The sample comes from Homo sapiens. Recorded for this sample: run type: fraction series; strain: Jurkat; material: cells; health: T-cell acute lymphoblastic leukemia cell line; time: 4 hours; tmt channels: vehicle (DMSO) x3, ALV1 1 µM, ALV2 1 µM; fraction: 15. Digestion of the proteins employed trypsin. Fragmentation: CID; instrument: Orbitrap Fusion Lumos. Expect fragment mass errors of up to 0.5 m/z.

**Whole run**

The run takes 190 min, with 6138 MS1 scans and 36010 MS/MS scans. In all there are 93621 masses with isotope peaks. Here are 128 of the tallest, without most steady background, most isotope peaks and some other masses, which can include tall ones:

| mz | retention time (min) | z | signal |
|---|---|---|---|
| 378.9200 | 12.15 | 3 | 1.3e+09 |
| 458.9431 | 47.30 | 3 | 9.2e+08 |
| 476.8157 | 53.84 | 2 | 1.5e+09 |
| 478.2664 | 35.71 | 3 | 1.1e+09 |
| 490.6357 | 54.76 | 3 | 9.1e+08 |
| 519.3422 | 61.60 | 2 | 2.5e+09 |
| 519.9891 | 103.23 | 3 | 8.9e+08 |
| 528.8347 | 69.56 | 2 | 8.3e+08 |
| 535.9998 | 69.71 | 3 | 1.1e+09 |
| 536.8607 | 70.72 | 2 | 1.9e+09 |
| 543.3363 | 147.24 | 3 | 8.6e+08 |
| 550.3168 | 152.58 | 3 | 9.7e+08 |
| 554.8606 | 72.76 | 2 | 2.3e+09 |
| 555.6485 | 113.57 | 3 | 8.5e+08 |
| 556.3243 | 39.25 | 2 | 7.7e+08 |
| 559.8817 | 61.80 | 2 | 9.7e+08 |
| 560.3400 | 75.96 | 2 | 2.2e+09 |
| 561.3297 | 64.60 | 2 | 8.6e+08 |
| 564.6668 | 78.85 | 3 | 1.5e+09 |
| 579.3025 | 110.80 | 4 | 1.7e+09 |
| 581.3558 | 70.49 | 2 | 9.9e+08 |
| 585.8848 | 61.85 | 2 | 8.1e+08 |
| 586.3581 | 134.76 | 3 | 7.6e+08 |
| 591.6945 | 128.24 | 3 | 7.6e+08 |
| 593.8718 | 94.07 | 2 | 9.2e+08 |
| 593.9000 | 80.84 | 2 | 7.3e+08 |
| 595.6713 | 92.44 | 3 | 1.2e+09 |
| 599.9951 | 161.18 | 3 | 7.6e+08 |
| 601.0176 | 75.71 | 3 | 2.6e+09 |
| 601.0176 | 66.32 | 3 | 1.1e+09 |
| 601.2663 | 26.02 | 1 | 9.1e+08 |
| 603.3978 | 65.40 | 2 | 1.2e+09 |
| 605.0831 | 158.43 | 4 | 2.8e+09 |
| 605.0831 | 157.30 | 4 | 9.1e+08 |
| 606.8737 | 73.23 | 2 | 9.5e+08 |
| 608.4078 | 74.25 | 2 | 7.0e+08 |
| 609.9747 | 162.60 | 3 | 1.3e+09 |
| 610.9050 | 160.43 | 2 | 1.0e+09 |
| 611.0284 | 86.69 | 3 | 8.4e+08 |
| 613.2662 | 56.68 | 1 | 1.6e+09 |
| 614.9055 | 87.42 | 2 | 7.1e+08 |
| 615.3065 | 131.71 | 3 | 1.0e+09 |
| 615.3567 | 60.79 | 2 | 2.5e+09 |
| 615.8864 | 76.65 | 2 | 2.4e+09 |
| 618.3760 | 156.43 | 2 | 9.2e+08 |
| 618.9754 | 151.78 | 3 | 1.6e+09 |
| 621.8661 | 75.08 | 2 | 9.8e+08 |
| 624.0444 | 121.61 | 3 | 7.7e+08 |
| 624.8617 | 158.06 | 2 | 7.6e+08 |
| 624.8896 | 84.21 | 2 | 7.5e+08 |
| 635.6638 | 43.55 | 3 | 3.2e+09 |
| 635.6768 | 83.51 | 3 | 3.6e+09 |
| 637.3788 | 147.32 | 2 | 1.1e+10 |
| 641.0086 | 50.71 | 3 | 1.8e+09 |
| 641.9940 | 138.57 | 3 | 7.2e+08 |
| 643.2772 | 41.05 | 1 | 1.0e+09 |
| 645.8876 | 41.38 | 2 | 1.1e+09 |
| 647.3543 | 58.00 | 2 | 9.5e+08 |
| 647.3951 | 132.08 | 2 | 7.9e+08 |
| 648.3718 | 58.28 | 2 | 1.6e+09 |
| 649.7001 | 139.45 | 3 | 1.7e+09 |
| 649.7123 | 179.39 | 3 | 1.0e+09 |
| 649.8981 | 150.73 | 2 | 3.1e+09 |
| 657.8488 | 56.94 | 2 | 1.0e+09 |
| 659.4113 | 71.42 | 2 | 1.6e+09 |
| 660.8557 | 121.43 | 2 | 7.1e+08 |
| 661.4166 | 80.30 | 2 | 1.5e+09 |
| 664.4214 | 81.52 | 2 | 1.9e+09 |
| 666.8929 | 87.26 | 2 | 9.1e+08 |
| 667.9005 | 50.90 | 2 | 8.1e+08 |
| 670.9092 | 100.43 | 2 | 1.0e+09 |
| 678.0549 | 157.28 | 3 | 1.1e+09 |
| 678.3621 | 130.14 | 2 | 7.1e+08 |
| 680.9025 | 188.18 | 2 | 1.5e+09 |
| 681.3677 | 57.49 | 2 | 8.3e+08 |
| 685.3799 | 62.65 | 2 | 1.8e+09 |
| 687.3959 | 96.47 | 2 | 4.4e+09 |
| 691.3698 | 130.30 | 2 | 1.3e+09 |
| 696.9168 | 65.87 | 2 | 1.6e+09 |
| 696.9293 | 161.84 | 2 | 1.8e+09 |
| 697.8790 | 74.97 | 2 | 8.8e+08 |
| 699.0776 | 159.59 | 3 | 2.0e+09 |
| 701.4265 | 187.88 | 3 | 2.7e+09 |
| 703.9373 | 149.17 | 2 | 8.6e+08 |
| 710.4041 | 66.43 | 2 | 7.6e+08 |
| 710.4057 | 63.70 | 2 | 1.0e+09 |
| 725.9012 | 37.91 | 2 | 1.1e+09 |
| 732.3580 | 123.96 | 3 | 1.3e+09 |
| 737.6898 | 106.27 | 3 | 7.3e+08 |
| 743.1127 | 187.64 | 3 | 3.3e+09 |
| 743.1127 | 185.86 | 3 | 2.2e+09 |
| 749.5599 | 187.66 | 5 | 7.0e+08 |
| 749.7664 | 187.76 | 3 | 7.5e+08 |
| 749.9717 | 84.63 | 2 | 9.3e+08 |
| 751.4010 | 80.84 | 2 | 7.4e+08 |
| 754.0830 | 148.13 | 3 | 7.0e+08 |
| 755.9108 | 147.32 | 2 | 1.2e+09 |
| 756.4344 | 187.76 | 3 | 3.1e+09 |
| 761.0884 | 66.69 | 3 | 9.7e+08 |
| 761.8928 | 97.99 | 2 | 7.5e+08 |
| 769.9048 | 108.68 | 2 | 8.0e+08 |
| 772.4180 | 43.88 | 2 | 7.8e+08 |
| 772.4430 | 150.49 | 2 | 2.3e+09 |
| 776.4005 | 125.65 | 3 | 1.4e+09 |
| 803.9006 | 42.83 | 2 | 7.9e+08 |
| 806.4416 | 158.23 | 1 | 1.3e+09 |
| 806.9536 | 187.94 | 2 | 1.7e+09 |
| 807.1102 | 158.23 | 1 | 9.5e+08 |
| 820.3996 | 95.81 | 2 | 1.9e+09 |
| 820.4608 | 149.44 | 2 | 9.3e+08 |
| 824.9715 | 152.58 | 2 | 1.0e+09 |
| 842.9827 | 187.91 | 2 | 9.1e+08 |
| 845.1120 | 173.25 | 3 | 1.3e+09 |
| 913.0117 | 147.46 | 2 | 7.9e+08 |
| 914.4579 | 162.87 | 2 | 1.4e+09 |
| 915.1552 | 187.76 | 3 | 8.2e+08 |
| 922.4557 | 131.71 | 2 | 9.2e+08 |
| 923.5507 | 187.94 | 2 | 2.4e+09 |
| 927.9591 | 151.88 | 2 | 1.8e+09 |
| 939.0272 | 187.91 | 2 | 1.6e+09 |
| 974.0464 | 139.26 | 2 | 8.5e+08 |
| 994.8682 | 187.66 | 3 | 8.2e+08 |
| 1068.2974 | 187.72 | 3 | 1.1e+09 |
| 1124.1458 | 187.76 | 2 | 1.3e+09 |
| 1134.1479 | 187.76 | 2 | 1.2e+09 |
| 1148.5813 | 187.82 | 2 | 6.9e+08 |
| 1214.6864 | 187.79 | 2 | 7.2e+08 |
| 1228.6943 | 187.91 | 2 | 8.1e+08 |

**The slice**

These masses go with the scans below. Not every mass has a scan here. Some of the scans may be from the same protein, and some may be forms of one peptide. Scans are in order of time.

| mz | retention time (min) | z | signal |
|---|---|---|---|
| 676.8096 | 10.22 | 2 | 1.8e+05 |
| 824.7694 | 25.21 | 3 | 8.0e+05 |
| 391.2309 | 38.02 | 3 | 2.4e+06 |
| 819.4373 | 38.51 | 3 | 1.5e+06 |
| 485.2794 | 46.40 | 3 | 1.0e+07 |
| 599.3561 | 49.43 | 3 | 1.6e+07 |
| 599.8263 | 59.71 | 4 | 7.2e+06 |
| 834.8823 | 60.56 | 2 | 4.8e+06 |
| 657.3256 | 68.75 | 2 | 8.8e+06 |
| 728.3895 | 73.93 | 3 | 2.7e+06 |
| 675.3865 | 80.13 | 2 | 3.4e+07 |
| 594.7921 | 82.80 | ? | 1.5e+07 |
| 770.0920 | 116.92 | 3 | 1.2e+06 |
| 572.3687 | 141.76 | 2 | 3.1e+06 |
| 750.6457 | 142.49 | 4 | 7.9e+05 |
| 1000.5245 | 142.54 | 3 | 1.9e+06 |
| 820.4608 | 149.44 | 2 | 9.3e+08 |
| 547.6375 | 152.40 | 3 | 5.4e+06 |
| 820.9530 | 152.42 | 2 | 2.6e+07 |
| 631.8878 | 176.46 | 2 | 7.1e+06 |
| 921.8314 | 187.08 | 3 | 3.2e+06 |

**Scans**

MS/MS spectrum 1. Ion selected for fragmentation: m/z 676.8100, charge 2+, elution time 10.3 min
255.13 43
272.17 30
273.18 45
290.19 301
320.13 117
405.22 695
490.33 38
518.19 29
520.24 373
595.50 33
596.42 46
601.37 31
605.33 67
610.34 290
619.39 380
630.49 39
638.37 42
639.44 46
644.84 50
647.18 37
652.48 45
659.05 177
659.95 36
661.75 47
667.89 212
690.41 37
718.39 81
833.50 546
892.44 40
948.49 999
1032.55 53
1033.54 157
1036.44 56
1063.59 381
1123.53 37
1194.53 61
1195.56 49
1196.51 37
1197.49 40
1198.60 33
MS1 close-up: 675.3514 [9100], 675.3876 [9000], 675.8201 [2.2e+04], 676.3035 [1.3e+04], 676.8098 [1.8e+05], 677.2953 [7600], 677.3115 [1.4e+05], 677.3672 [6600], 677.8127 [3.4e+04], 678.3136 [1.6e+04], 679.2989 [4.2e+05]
Peptide call: [TMT6plex]-SGSGSIDDDRD
Confidence: 99%
Other contenders: n/a
Ion assignments: 272.17 y(2)-H2O | 273.18 y(2)-NH3 | 290.19 y(2) | 405.22 y(3) | 518.19 b(4) | 520.24 y(4) | 605.33 b(5) | 610.34 b(10)²⁺ | 667.89 precursor-H2O²⁺ | 690.41 a(6) | 718.39 b(6) | 833.50 b(7) | 892.44 y(8) | 948.49 b(8) | 1036.44 y(10) | 1063.59 b(9)

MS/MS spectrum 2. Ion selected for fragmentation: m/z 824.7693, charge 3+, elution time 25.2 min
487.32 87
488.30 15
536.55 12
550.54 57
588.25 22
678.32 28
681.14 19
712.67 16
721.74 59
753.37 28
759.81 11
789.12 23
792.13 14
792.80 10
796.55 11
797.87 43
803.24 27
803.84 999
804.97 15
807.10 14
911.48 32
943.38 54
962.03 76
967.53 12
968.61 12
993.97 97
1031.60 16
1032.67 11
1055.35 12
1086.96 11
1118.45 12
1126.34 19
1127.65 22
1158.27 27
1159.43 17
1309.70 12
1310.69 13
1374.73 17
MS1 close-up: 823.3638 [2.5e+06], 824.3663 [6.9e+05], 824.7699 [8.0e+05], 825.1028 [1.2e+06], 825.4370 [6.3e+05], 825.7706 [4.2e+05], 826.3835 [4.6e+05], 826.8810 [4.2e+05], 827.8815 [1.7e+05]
Peptide call: [TMT6plex]-AADTPGK[TMT6plex]PSASPM[Oxidation]AGAPASASR
Confidence: 90%
Other contenders: n/a
Ion assignments: 487.32 b(3) | 488.30 b(3)+i | 550.54 b(7)²⁺ | 721.74 b(11)²⁺ | 993.97 y(19)²⁺

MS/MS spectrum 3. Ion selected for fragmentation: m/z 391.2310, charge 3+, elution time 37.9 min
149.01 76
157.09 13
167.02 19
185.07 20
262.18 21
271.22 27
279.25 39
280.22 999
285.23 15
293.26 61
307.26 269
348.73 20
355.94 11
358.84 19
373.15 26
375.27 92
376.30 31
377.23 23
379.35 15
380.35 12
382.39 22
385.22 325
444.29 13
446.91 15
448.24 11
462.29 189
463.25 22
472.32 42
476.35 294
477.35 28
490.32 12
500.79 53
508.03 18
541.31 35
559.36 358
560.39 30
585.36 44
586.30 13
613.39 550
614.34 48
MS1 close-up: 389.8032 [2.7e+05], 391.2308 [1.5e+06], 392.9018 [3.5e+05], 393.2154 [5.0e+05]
Peptide call: [TMT6plex]-FVHPSLSR
Confidence: 99%
Other contenders: n/a
Ion assignments: 262.18 y(2) | 271.22 y(5)-H2O²⁺ | 280.22 y(5)²⁺ | 307.26 b(3)²⁺ | 348.73 y(6)²⁺ | 375.27 y(3) | 376.30 y(3)+i | 385.22 precursor-H2O³⁺ | 462.29 y(4) | 463.25 y(4)+i | 476.35 b(2) | 477.35 b(2)+i | 541.31 y(5)-H2O | 559.36 y(5) | 560.39 y(5)+i | 585.36 a(3) | 613.39 b(3) | 614.34 b(3)+i

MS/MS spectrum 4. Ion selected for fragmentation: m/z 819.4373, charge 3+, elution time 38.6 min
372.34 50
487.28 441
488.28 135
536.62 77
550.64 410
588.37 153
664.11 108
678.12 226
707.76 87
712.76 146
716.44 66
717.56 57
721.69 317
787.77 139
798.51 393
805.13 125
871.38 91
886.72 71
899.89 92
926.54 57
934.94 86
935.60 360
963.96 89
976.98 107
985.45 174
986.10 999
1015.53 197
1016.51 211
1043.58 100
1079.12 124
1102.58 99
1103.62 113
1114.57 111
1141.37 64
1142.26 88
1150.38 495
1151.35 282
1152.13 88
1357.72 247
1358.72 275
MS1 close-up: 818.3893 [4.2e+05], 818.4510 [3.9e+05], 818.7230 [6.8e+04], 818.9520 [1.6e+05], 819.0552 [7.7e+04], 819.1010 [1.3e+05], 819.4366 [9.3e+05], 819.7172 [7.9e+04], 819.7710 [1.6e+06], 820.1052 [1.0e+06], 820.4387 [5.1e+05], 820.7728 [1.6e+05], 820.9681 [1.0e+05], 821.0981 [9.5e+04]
Relative to scan 2, the neutral mass is about 16.00 Da lighter. The peaks in common include scan 2's b(3), b(7)²⁺ and b(11)²⁺.
Peptide call: [TMT6plex]-AADTPGK[TMT6plex]PSASPMAGAPASASR
Confidence: 99%
Other contenders: n/a
Ion assignments: 372.34 b(2) | 487.28 b(3) | 488.28 b(3)+i | 550.64 b(7)²⁺ | 588.37 y(6) or b(4) | 678.12 b(10)²⁺ | 716.44 y(8) | 721.69 b(11)²⁺ | 871.38 b(14)²⁺ | 886.72 y(17)²⁺ | 899.89 b(15)²⁺ | 934.94 y(18)²⁺ or b(16)²⁺ | 985.45 y(19)²⁺ | 1015.53 y(11) | 1102.58 y(12) | 1357.72 y(15)

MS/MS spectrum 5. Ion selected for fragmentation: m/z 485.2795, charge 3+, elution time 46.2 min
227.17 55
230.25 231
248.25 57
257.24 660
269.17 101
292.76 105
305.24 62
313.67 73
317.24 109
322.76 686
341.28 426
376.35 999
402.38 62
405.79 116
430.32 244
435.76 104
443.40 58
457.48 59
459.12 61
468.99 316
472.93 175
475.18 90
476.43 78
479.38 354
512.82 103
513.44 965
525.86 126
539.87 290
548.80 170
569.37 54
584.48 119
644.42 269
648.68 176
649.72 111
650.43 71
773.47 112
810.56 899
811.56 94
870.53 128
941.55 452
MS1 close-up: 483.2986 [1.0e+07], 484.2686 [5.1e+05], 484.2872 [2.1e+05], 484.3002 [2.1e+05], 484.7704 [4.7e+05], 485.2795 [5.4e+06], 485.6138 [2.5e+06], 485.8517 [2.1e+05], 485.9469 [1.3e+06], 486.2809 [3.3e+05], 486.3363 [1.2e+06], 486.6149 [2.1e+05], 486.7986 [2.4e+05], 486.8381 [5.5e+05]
Peptide call: [TMT6plex]-SIGPPEMHK[TMT6plex]
Confidence: 99%
Other contenders: n/a
Ion assignments: 257.24 y(2)²⁺ | 292.76 b(4)²⁺ | 317.24 b(1) | 322.76 y(3)²⁺ | 341.28 b(5)²⁺ | 376.35 y(1) | 402.38 a(2) | 405.79 b(6)²⁺ | 430.32 b(2) | 435.76 y(5)²⁺ | 479.38 precursor-H2O³⁺ | 512.82 y(7)²⁺ | 513.44 y(2) | 539.87 b(8)²⁺ | 569.37 y(8)²⁺ | 584.48 b(4) | 644.42 y(3) | 773.47 y(4) | 810.56 b(6) | 811.56 b(6)+i | 870.53 y(5) | 941.55 b(7)

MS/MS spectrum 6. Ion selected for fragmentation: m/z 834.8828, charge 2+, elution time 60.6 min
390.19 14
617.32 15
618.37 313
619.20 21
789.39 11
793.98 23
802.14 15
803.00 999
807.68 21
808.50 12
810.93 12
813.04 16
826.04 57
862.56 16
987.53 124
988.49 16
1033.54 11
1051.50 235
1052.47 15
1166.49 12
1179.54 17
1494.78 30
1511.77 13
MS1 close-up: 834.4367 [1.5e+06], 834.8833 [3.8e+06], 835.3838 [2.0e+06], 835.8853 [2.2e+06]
Peptide call: [TMT6plex]-C[Carbamidomethyl]LDPSM[Oxidation]TEWER
Confidence: 99%
Other contenders: n/a
Ion assignments: 390.19 b(1) | 618.37 b(3) | 826.04 precursor-H2O²⁺ | 1051.50 y(8) | 1052.47 y(8)+i | 1179.54 b(8) | 1494.78 b(10)

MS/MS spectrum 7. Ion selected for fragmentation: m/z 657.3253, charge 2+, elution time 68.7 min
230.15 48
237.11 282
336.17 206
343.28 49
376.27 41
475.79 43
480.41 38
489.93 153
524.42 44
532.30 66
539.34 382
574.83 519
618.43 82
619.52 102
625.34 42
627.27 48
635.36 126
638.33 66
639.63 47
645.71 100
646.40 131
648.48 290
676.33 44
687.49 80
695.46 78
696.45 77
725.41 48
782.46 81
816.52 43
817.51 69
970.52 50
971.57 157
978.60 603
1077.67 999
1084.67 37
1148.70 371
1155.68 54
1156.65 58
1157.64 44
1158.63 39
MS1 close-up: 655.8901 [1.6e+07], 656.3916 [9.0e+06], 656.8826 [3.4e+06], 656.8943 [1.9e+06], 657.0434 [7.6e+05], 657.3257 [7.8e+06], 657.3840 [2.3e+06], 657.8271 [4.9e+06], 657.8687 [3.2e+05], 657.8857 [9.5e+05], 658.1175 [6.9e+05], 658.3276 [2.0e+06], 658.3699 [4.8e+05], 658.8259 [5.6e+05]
Peptide call: [TMT6plex]-YMNSGPVVAM[Oxidation]
Confidence: 99%
Other contenders: n/a
Ion assignments: 237.11 y(2) | 336.17 y(3) | 524.42 b(2) | 532.30 y(5) | 638.33 b(3) | 648.48 precursor-H2O²⁺ | 676.33 y(7) | 725.41 b(4) | 782.46 b(5) | 978.60 b(7) | 1077.67 b(8) | 1148.70 b(9)

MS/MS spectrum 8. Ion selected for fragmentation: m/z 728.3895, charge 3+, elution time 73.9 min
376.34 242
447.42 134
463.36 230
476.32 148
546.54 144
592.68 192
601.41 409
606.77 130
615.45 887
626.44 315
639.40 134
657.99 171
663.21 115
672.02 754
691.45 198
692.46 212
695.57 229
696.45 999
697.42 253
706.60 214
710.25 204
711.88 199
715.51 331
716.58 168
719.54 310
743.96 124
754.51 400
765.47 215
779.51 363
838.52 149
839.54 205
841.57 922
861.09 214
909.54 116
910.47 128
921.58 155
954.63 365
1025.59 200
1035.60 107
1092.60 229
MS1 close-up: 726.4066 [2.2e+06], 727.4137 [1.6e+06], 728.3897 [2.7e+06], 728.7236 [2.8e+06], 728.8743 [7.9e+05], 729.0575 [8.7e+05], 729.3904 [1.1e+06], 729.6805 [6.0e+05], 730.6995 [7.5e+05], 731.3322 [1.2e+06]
Peptide call: [TMT6plex]-GDYSIGVNGHLSGAYSK[TMT6plex]
Confidence: 99%
Other contenders: n/a
Ion assignments: 376.34 y(1) | 463.36 y(2) | 546.54 y(8)²⁺ | 615.45 b(10)²⁺ | 626.44 y(3) | 672.02 b(11)²⁺ | 697.42 y(4) | 706.60 b(12)-H2O²⁺ | 710.25 y(12)²⁺ | 715.51 b(12)²⁺ | 743.96 b(13)²⁺ | 754.51 y(5) | 765.47 b(5) | 779.51 b(14)²⁺ | 841.57 y(6) | 861.09 b(15)²⁺ | 921.58 b(7) | 954.63 y(7) | 1035.60 b(8) | 1092.60 b(9)

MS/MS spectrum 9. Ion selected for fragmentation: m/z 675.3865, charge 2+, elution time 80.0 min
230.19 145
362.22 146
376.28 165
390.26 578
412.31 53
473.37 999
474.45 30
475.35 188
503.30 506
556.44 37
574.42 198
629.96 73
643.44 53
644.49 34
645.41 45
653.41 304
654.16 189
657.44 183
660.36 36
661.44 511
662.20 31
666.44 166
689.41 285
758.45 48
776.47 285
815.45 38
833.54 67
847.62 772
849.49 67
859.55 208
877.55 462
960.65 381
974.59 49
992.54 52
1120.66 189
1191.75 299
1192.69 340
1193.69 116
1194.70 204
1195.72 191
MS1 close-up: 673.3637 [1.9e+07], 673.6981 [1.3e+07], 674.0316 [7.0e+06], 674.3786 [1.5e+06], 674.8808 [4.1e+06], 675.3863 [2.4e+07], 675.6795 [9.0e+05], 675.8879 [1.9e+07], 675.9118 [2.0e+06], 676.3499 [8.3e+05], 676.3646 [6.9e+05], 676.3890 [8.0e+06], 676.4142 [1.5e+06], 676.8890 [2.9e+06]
Peptide call: [TMT6plex]-C[Carbamidomethyl]IWSTPK[TMT6plex]
Confidence: 99%
Other contenders: n/a
Ion assignments: 362.22 a(1) | 376.28 y(1) | 390.26 b(1) | 473.37 y(2) | 474.45 y(2)+i | 475.35 a(2) | 503.30 b(2) | 556.44 y(3)-H2O | 574.42 y(3) | 643.44 y(4)-H2O | 661.44 y(4) or a(3) | 666.44 precursor-H2O²⁺ | 689.41 b(3) | 758.45 b(4)-H2O | 776.47 b(4) | 847.62 y(5) | 849.49 a(5) | 859.55 b(5)-H2O | 877.55 b(5) | 960.65 y(6) | 974.59 b(6)

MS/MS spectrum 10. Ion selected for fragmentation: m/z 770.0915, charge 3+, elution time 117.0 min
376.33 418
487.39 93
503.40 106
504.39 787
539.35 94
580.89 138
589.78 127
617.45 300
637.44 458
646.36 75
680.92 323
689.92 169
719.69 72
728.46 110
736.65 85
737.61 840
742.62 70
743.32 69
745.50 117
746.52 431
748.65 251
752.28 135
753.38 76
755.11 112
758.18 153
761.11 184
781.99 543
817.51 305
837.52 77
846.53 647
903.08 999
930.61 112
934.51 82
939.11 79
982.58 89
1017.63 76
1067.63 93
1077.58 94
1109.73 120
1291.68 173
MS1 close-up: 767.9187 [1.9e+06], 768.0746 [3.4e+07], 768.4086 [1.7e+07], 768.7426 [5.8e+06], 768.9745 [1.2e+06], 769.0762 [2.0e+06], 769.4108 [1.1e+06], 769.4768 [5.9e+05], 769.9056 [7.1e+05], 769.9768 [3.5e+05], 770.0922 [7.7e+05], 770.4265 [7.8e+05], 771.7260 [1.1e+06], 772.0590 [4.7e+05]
Peptide call: [TMT6plex]-TTAC[Carbamidomethyl]QSQATLSLAEIQK[TMT6plex]
Confidence: 99%
Other contenders: n/a
Ion assignments: 376.33 y(1) | 487.39 y(2)-NH3 | 503.40 b(3) | 504.39 y(2) | 539.35 b(8)²⁺ | 580.89 b(9)-H2O²⁺ | 589.78 b(9)²⁺ | 617.45 y(3) | 637.44 b(10)-H2O²⁺ | 680.92 b(11)-H2O²⁺ | 689.92 b(11)²⁺ | 728.46 y(4)-H2O | 737.61 b(12)-H2O²⁺ | 746.52 y(4) | 781.99 b(13)²⁺ | 817.51 y(5) | 837.52 b(14)-H2O²⁺ | 846.53 b(14)²⁺ | 903.08 b(15)²⁺ | 930.61 y(6) | 939.11 y(15)²⁺ | 1017.63 y(7) | 1077.58 b(8) | 1291.68 b(10)

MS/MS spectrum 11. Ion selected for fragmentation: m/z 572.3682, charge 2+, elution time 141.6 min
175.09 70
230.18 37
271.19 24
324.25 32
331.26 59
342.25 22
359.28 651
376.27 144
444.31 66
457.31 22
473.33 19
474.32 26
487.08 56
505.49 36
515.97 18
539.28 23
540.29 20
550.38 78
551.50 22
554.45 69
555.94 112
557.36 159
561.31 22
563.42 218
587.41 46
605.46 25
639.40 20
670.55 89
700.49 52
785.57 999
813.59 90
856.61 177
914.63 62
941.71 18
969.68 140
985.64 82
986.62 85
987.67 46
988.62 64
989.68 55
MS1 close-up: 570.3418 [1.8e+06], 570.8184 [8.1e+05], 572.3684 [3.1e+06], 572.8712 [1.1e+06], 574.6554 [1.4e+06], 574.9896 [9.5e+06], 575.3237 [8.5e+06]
Peptide call: [TMT6plex]-TLILDALR
Confidence: 99%
Other contenders: n/a
Ion assignments: 175.09 y(1) | 271.19 y(2)-NH3 | 331.26 b(1) | 342.25 y(3)-NH3 | 359.28 y(3) | 444.31 b(2) | 457.31 y(4)-NH3 | 474.32 y(4) | 539.28 b(3)-H2O | 557.36 b(3) | 563.42 precursor-H2O²⁺ | 587.41 y(5) | 670.55 b(4) | 700.49 y(6) | 785.57 b(5) | 813.59 y(7) | 856.61 b(6) | 969.68 b(7)

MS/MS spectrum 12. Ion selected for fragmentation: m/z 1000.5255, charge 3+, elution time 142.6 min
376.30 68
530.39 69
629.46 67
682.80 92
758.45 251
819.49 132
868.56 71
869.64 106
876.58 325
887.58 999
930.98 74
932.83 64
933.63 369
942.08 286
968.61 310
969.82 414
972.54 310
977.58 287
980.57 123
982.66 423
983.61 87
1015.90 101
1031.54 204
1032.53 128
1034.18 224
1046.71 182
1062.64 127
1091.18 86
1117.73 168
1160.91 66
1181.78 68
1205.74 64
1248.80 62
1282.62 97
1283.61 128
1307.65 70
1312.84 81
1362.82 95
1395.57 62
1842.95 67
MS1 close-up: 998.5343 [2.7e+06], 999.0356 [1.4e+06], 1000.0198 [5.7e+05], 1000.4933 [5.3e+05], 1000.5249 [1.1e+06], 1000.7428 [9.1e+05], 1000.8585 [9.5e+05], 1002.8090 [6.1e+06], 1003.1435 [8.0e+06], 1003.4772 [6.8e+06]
Peptide call: [TMT6plex]-AQLSPAAAAGHC[Carbamidomethyl]SWNMALGGGTATLK[TMT6plex]
Confidence: 90%
Other contenders: n/a
Ion assignments: 376.30 y(1) | 629.46 b(4) | 682.80 b(12)²⁺ | 819.49 y(6) or b(14)²⁺ | 868.56 b(7) | 876.58 y(7) | 933.63 y(8) | 942.08 b(16)²⁺ | 968.61 b(17)-H2O²⁺ | 977.58 b(17)²⁺ | 982.66 a(9) | 1034.18 b(18)²⁺ | 1046.71 y(9) | 1062.64 b(19)²⁺ | 1091.18 b(20)²⁺ | 1117.73 y(10) | 1205.74 b(23)²⁺ | 1248.80 y(11) | 1312.84 b(25)²⁺ | 1362.82 y(12)

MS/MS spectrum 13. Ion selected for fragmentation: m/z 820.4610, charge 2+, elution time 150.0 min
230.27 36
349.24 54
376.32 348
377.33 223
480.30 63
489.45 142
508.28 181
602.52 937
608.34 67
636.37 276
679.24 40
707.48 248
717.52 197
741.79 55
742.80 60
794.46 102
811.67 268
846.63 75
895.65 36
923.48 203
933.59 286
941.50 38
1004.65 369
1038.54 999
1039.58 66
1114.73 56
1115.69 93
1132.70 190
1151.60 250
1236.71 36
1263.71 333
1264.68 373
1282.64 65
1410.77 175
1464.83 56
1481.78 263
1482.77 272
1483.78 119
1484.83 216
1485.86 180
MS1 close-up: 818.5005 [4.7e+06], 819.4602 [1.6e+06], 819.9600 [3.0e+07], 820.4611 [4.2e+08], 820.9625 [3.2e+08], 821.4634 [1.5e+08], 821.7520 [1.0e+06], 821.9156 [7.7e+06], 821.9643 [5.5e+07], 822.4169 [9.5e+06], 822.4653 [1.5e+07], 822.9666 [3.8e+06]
Peptide call: [TMT6plex]-FMQASEDLLK[TMT6plex]
Confidence: 99%
Other contenders: n/a
Ion assignments: 349.24 a(1) | 376.32 y(1) | 377.33 b(1) | 480.30 a(2) | 489.45 y(2) | 508.28 b(2) | 602.52 y(3) | 608.34 a(3) | 636.37 b(3) | 707.48 b(4) | 717.52 y(4) | 794.46 b(5) | 811.67 precursor-H2O²⁺ | 846.63 y(5) | 895.65 a(6) | 923.48 b(6) | 933.59 y(6) | 1004.65 y(7) | 1038.54 b(7) | 1039.58 b(7)+i | 1114.73 y(8)-H2O | 1115.69 y(8)-NH3 | 1132.70 y(8) | 1151.60 b(8) | 1236.71 a(9) | 1263.71 y(9) | 1264.68 b(9)

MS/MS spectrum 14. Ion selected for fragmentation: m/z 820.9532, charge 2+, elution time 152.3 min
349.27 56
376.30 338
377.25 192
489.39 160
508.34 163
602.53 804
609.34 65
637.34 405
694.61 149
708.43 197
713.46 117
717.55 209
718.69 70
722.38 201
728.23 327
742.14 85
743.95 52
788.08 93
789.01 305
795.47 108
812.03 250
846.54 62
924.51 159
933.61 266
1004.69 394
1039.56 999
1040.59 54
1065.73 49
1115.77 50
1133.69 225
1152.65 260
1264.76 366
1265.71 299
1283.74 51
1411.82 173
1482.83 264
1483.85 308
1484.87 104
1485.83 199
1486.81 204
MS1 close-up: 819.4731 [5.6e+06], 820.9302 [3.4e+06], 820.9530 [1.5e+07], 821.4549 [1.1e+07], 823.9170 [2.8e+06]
Relative to scan 13, this peptide measures about 0.98 Da heavier. The peaks in common include that scan's b(2), y(1), y(2), y(3), y(4), y(5), y(6) and y(7).
Peptide call: [TMT6plex]-FMQ[Deamidated]ASEDLLK[TMT6plex]
Confidence: 99%
Other contenders: n/a
Ion assignments: 349.27 a(1) | 376.30 y(1) | 489.39 y(2) | 508.34 b(2) | 602.53 y(3) | 609.34 a(3) | 637.34 b(3) | 708.43 b(4) | 717.55 y(4) | 718.69 y(4)+i | 795.47 b(5) | 812.03 precursor-H2O²⁺ | 846.54 y(5) | 924.51 b(6) | 933.61 y(6) | 1004.69 y(7) | 1039.56 b(7) | 1040.59 b(7)+i | 1115.77 y(8)-H2O | 1133.69 y(8) | 1152.65 b(8) | 1264.76 y(9) | 1265.71 b(9)

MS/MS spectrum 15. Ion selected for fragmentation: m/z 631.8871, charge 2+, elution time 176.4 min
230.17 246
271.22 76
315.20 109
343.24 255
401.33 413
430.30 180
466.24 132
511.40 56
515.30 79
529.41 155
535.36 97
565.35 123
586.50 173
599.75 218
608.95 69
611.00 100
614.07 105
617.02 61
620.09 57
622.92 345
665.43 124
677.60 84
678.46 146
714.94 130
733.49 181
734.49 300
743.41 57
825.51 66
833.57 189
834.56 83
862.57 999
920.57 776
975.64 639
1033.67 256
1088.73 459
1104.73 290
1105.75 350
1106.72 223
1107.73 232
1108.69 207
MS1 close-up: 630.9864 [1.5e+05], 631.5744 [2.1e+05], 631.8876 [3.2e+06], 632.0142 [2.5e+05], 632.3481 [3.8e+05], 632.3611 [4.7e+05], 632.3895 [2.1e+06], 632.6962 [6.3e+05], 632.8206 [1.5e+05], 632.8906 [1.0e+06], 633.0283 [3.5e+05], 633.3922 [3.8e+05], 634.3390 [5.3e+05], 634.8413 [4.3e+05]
Peptide call: [TMT6plex]-LSVGFELLR
Confidence: 99%
Other contenders: n/a
Ion assignments: 271.22 y(2)-NH3 | 315.20 a(1) | 343.24 b(1) | 401.33 y(3) | 430.30 b(2) | 511.40 b(3)-H2O | 529.41 b(3) | 586.50 b(4) | 622.92 precursor-H2O²⁺ | 677.60 y(5) | 733.49 b(5) | 734.49 y(6) | 833.57 y(7) | 834.56 y(7)+i | 862.57 b(6) | 920.57 y(8) | 975.64 b(7) | 1088.73 b(8)

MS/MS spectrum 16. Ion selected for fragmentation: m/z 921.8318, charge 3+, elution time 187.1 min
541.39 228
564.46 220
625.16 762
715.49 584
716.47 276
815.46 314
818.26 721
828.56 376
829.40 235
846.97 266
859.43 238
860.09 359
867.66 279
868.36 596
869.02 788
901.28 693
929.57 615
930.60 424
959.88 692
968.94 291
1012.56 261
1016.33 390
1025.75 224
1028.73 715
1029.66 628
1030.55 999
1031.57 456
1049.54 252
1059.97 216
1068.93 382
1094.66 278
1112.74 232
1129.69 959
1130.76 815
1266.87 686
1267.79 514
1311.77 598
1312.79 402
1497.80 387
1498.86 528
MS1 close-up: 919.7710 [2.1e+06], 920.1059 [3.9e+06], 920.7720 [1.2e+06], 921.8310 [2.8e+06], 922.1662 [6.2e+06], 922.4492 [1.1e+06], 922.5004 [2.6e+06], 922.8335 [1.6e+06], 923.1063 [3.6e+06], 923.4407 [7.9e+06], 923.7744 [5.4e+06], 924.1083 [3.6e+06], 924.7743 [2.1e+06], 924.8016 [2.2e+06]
Peptide call: [TMT6plex]-WQEAASQPALWHTVTLSSPLVGR
Confidence: 99%
Other contenders: n/a
Ion assignments: 541.39 y(5) | 564.46 b(8)²⁺ | 715.49 y(7) | 815.46 b(5) | 818.26 b(12)²⁺ | 828.56 y(8) | 829.40 y(8)+i | 867.66 y(16)²⁺ | 868.36 b(13)²⁺ | 929.57 y(9) | 930.60 y(9)+i | 968.94 b(15)²⁺ | 1012.56 b(7)-H2O | 1028.73 y(10) | 1030.55 b(7) | 1031.57 b(7)+i | 1059.97 b(17)-H2O²⁺ or b(17)-NH3²⁺ | 1068.93 b(17)²⁺ | 1129.69 y(11) | 1130.76 y(11)+i | 1266.87 b(21)²⁺ or y(12) | 1311.77 b(10) | 1312.79 b(10)+i | 1497.80 b(11)

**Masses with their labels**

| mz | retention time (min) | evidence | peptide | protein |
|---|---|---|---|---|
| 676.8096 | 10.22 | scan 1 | [TMT6plex]-SGSGSIDDDRD | GIGYF2 |
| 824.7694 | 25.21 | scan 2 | [TMT6plex]-AADTPGK[TMT6plex]PSASPM[Oxidation]AGAPASASR | HES4 |
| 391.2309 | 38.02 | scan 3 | [TMT6plex]-FVHPSLSR | REEP4 |
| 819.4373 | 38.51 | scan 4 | [TMT6plex]-AADTPGK[TMT6plex]PSASPMAGAPASASR | HES4 |
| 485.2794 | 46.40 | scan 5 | [TMT6plex]-SIGPPEMHK[TMT6plex] | SMC5 |
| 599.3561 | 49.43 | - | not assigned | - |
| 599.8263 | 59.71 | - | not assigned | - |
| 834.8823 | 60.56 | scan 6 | [TMT6plex]-C[Carbamidomethyl]LDPSM[Oxidation]TEWER | GPATCH1 |
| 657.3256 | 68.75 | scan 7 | [TMT6plex]-YMNSGPVVAM[Oxidation] | NME2 (or a close relative) |
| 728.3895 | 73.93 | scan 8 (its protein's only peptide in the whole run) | [TMT6plex]-GDYSIGVNGHLSGAYSK[TMT6plex] | ITPR2 (rests on one peptide) |
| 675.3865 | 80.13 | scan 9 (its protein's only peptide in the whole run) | [TMT6plex]-C[Carbamidomethyl]IWSTPK[TMT6plex] | SP110 (rests on one peptide) |
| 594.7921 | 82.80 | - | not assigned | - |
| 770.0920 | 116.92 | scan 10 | [TMT6plex]-TTAC[Carbamidomethyl]QSQATLSLAEIQK[TMT6plex] | GIGYF2 |
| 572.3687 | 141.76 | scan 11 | [TMT6plex]-TLILDALR | HES4 |
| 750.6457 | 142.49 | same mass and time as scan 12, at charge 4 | [TMT6plex]-AQLSPAAAAGHC[Carbamidomethyl]SWNMALGGGTATLK[TMT6plex] | GPATCH1 |
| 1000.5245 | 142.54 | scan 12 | [TMT6plex]-AQLSPAAAAGHC[Carbamidomethyl]SWNMALGGGTATLK[TMT6plex] | GPATCH1 |
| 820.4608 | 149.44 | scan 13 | [TMT6plex]-FMQASEDLLK[TMT6plex] | a variant or close relative of NME2 |
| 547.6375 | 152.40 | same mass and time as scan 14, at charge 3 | [TMT6plex]-FMQ[Deamidated]ASEDLLK[TMT6plex] | a variant or close relative of NME2 |
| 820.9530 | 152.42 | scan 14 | [TMT6plex]-FMQ[Deamidated]ASEDLLK[TMT6plex] | a variant or close relative of NME2 |
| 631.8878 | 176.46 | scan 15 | [TMT6plex]-LSVGFELLR | GPATCH1 |
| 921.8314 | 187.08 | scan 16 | [TMT6plex]-WQEAASQPALWHTVTLSSPLVGR | FBXL6 |

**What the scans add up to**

- Scans 1 and 10: 2 peptides of GRB10-interacting GYF protein 2 (GIGYF2, Q6Y7W6). These scans cover residues 273-283 and 935-951 of its 1299 residues.
- Scans 2, 4 and 11: 2 peptides of Transcription factor HES-4 (HES4, Q9HCC6). These scans cover residues 2-23 and 59-66 of its 221 residues.
- Scans 6, 12 and 15: 3 peptides of G patch domain-containing protein 1 (GPATCH1, Q9BRR8). These scans cover residues 153-161, 474-499 and 534-544 of its 931 residues.
- Scans 7, 13 and 14: 2 peptides of Nucleoside diphosphate kinase B (NME2, P22392) or of its close relatives.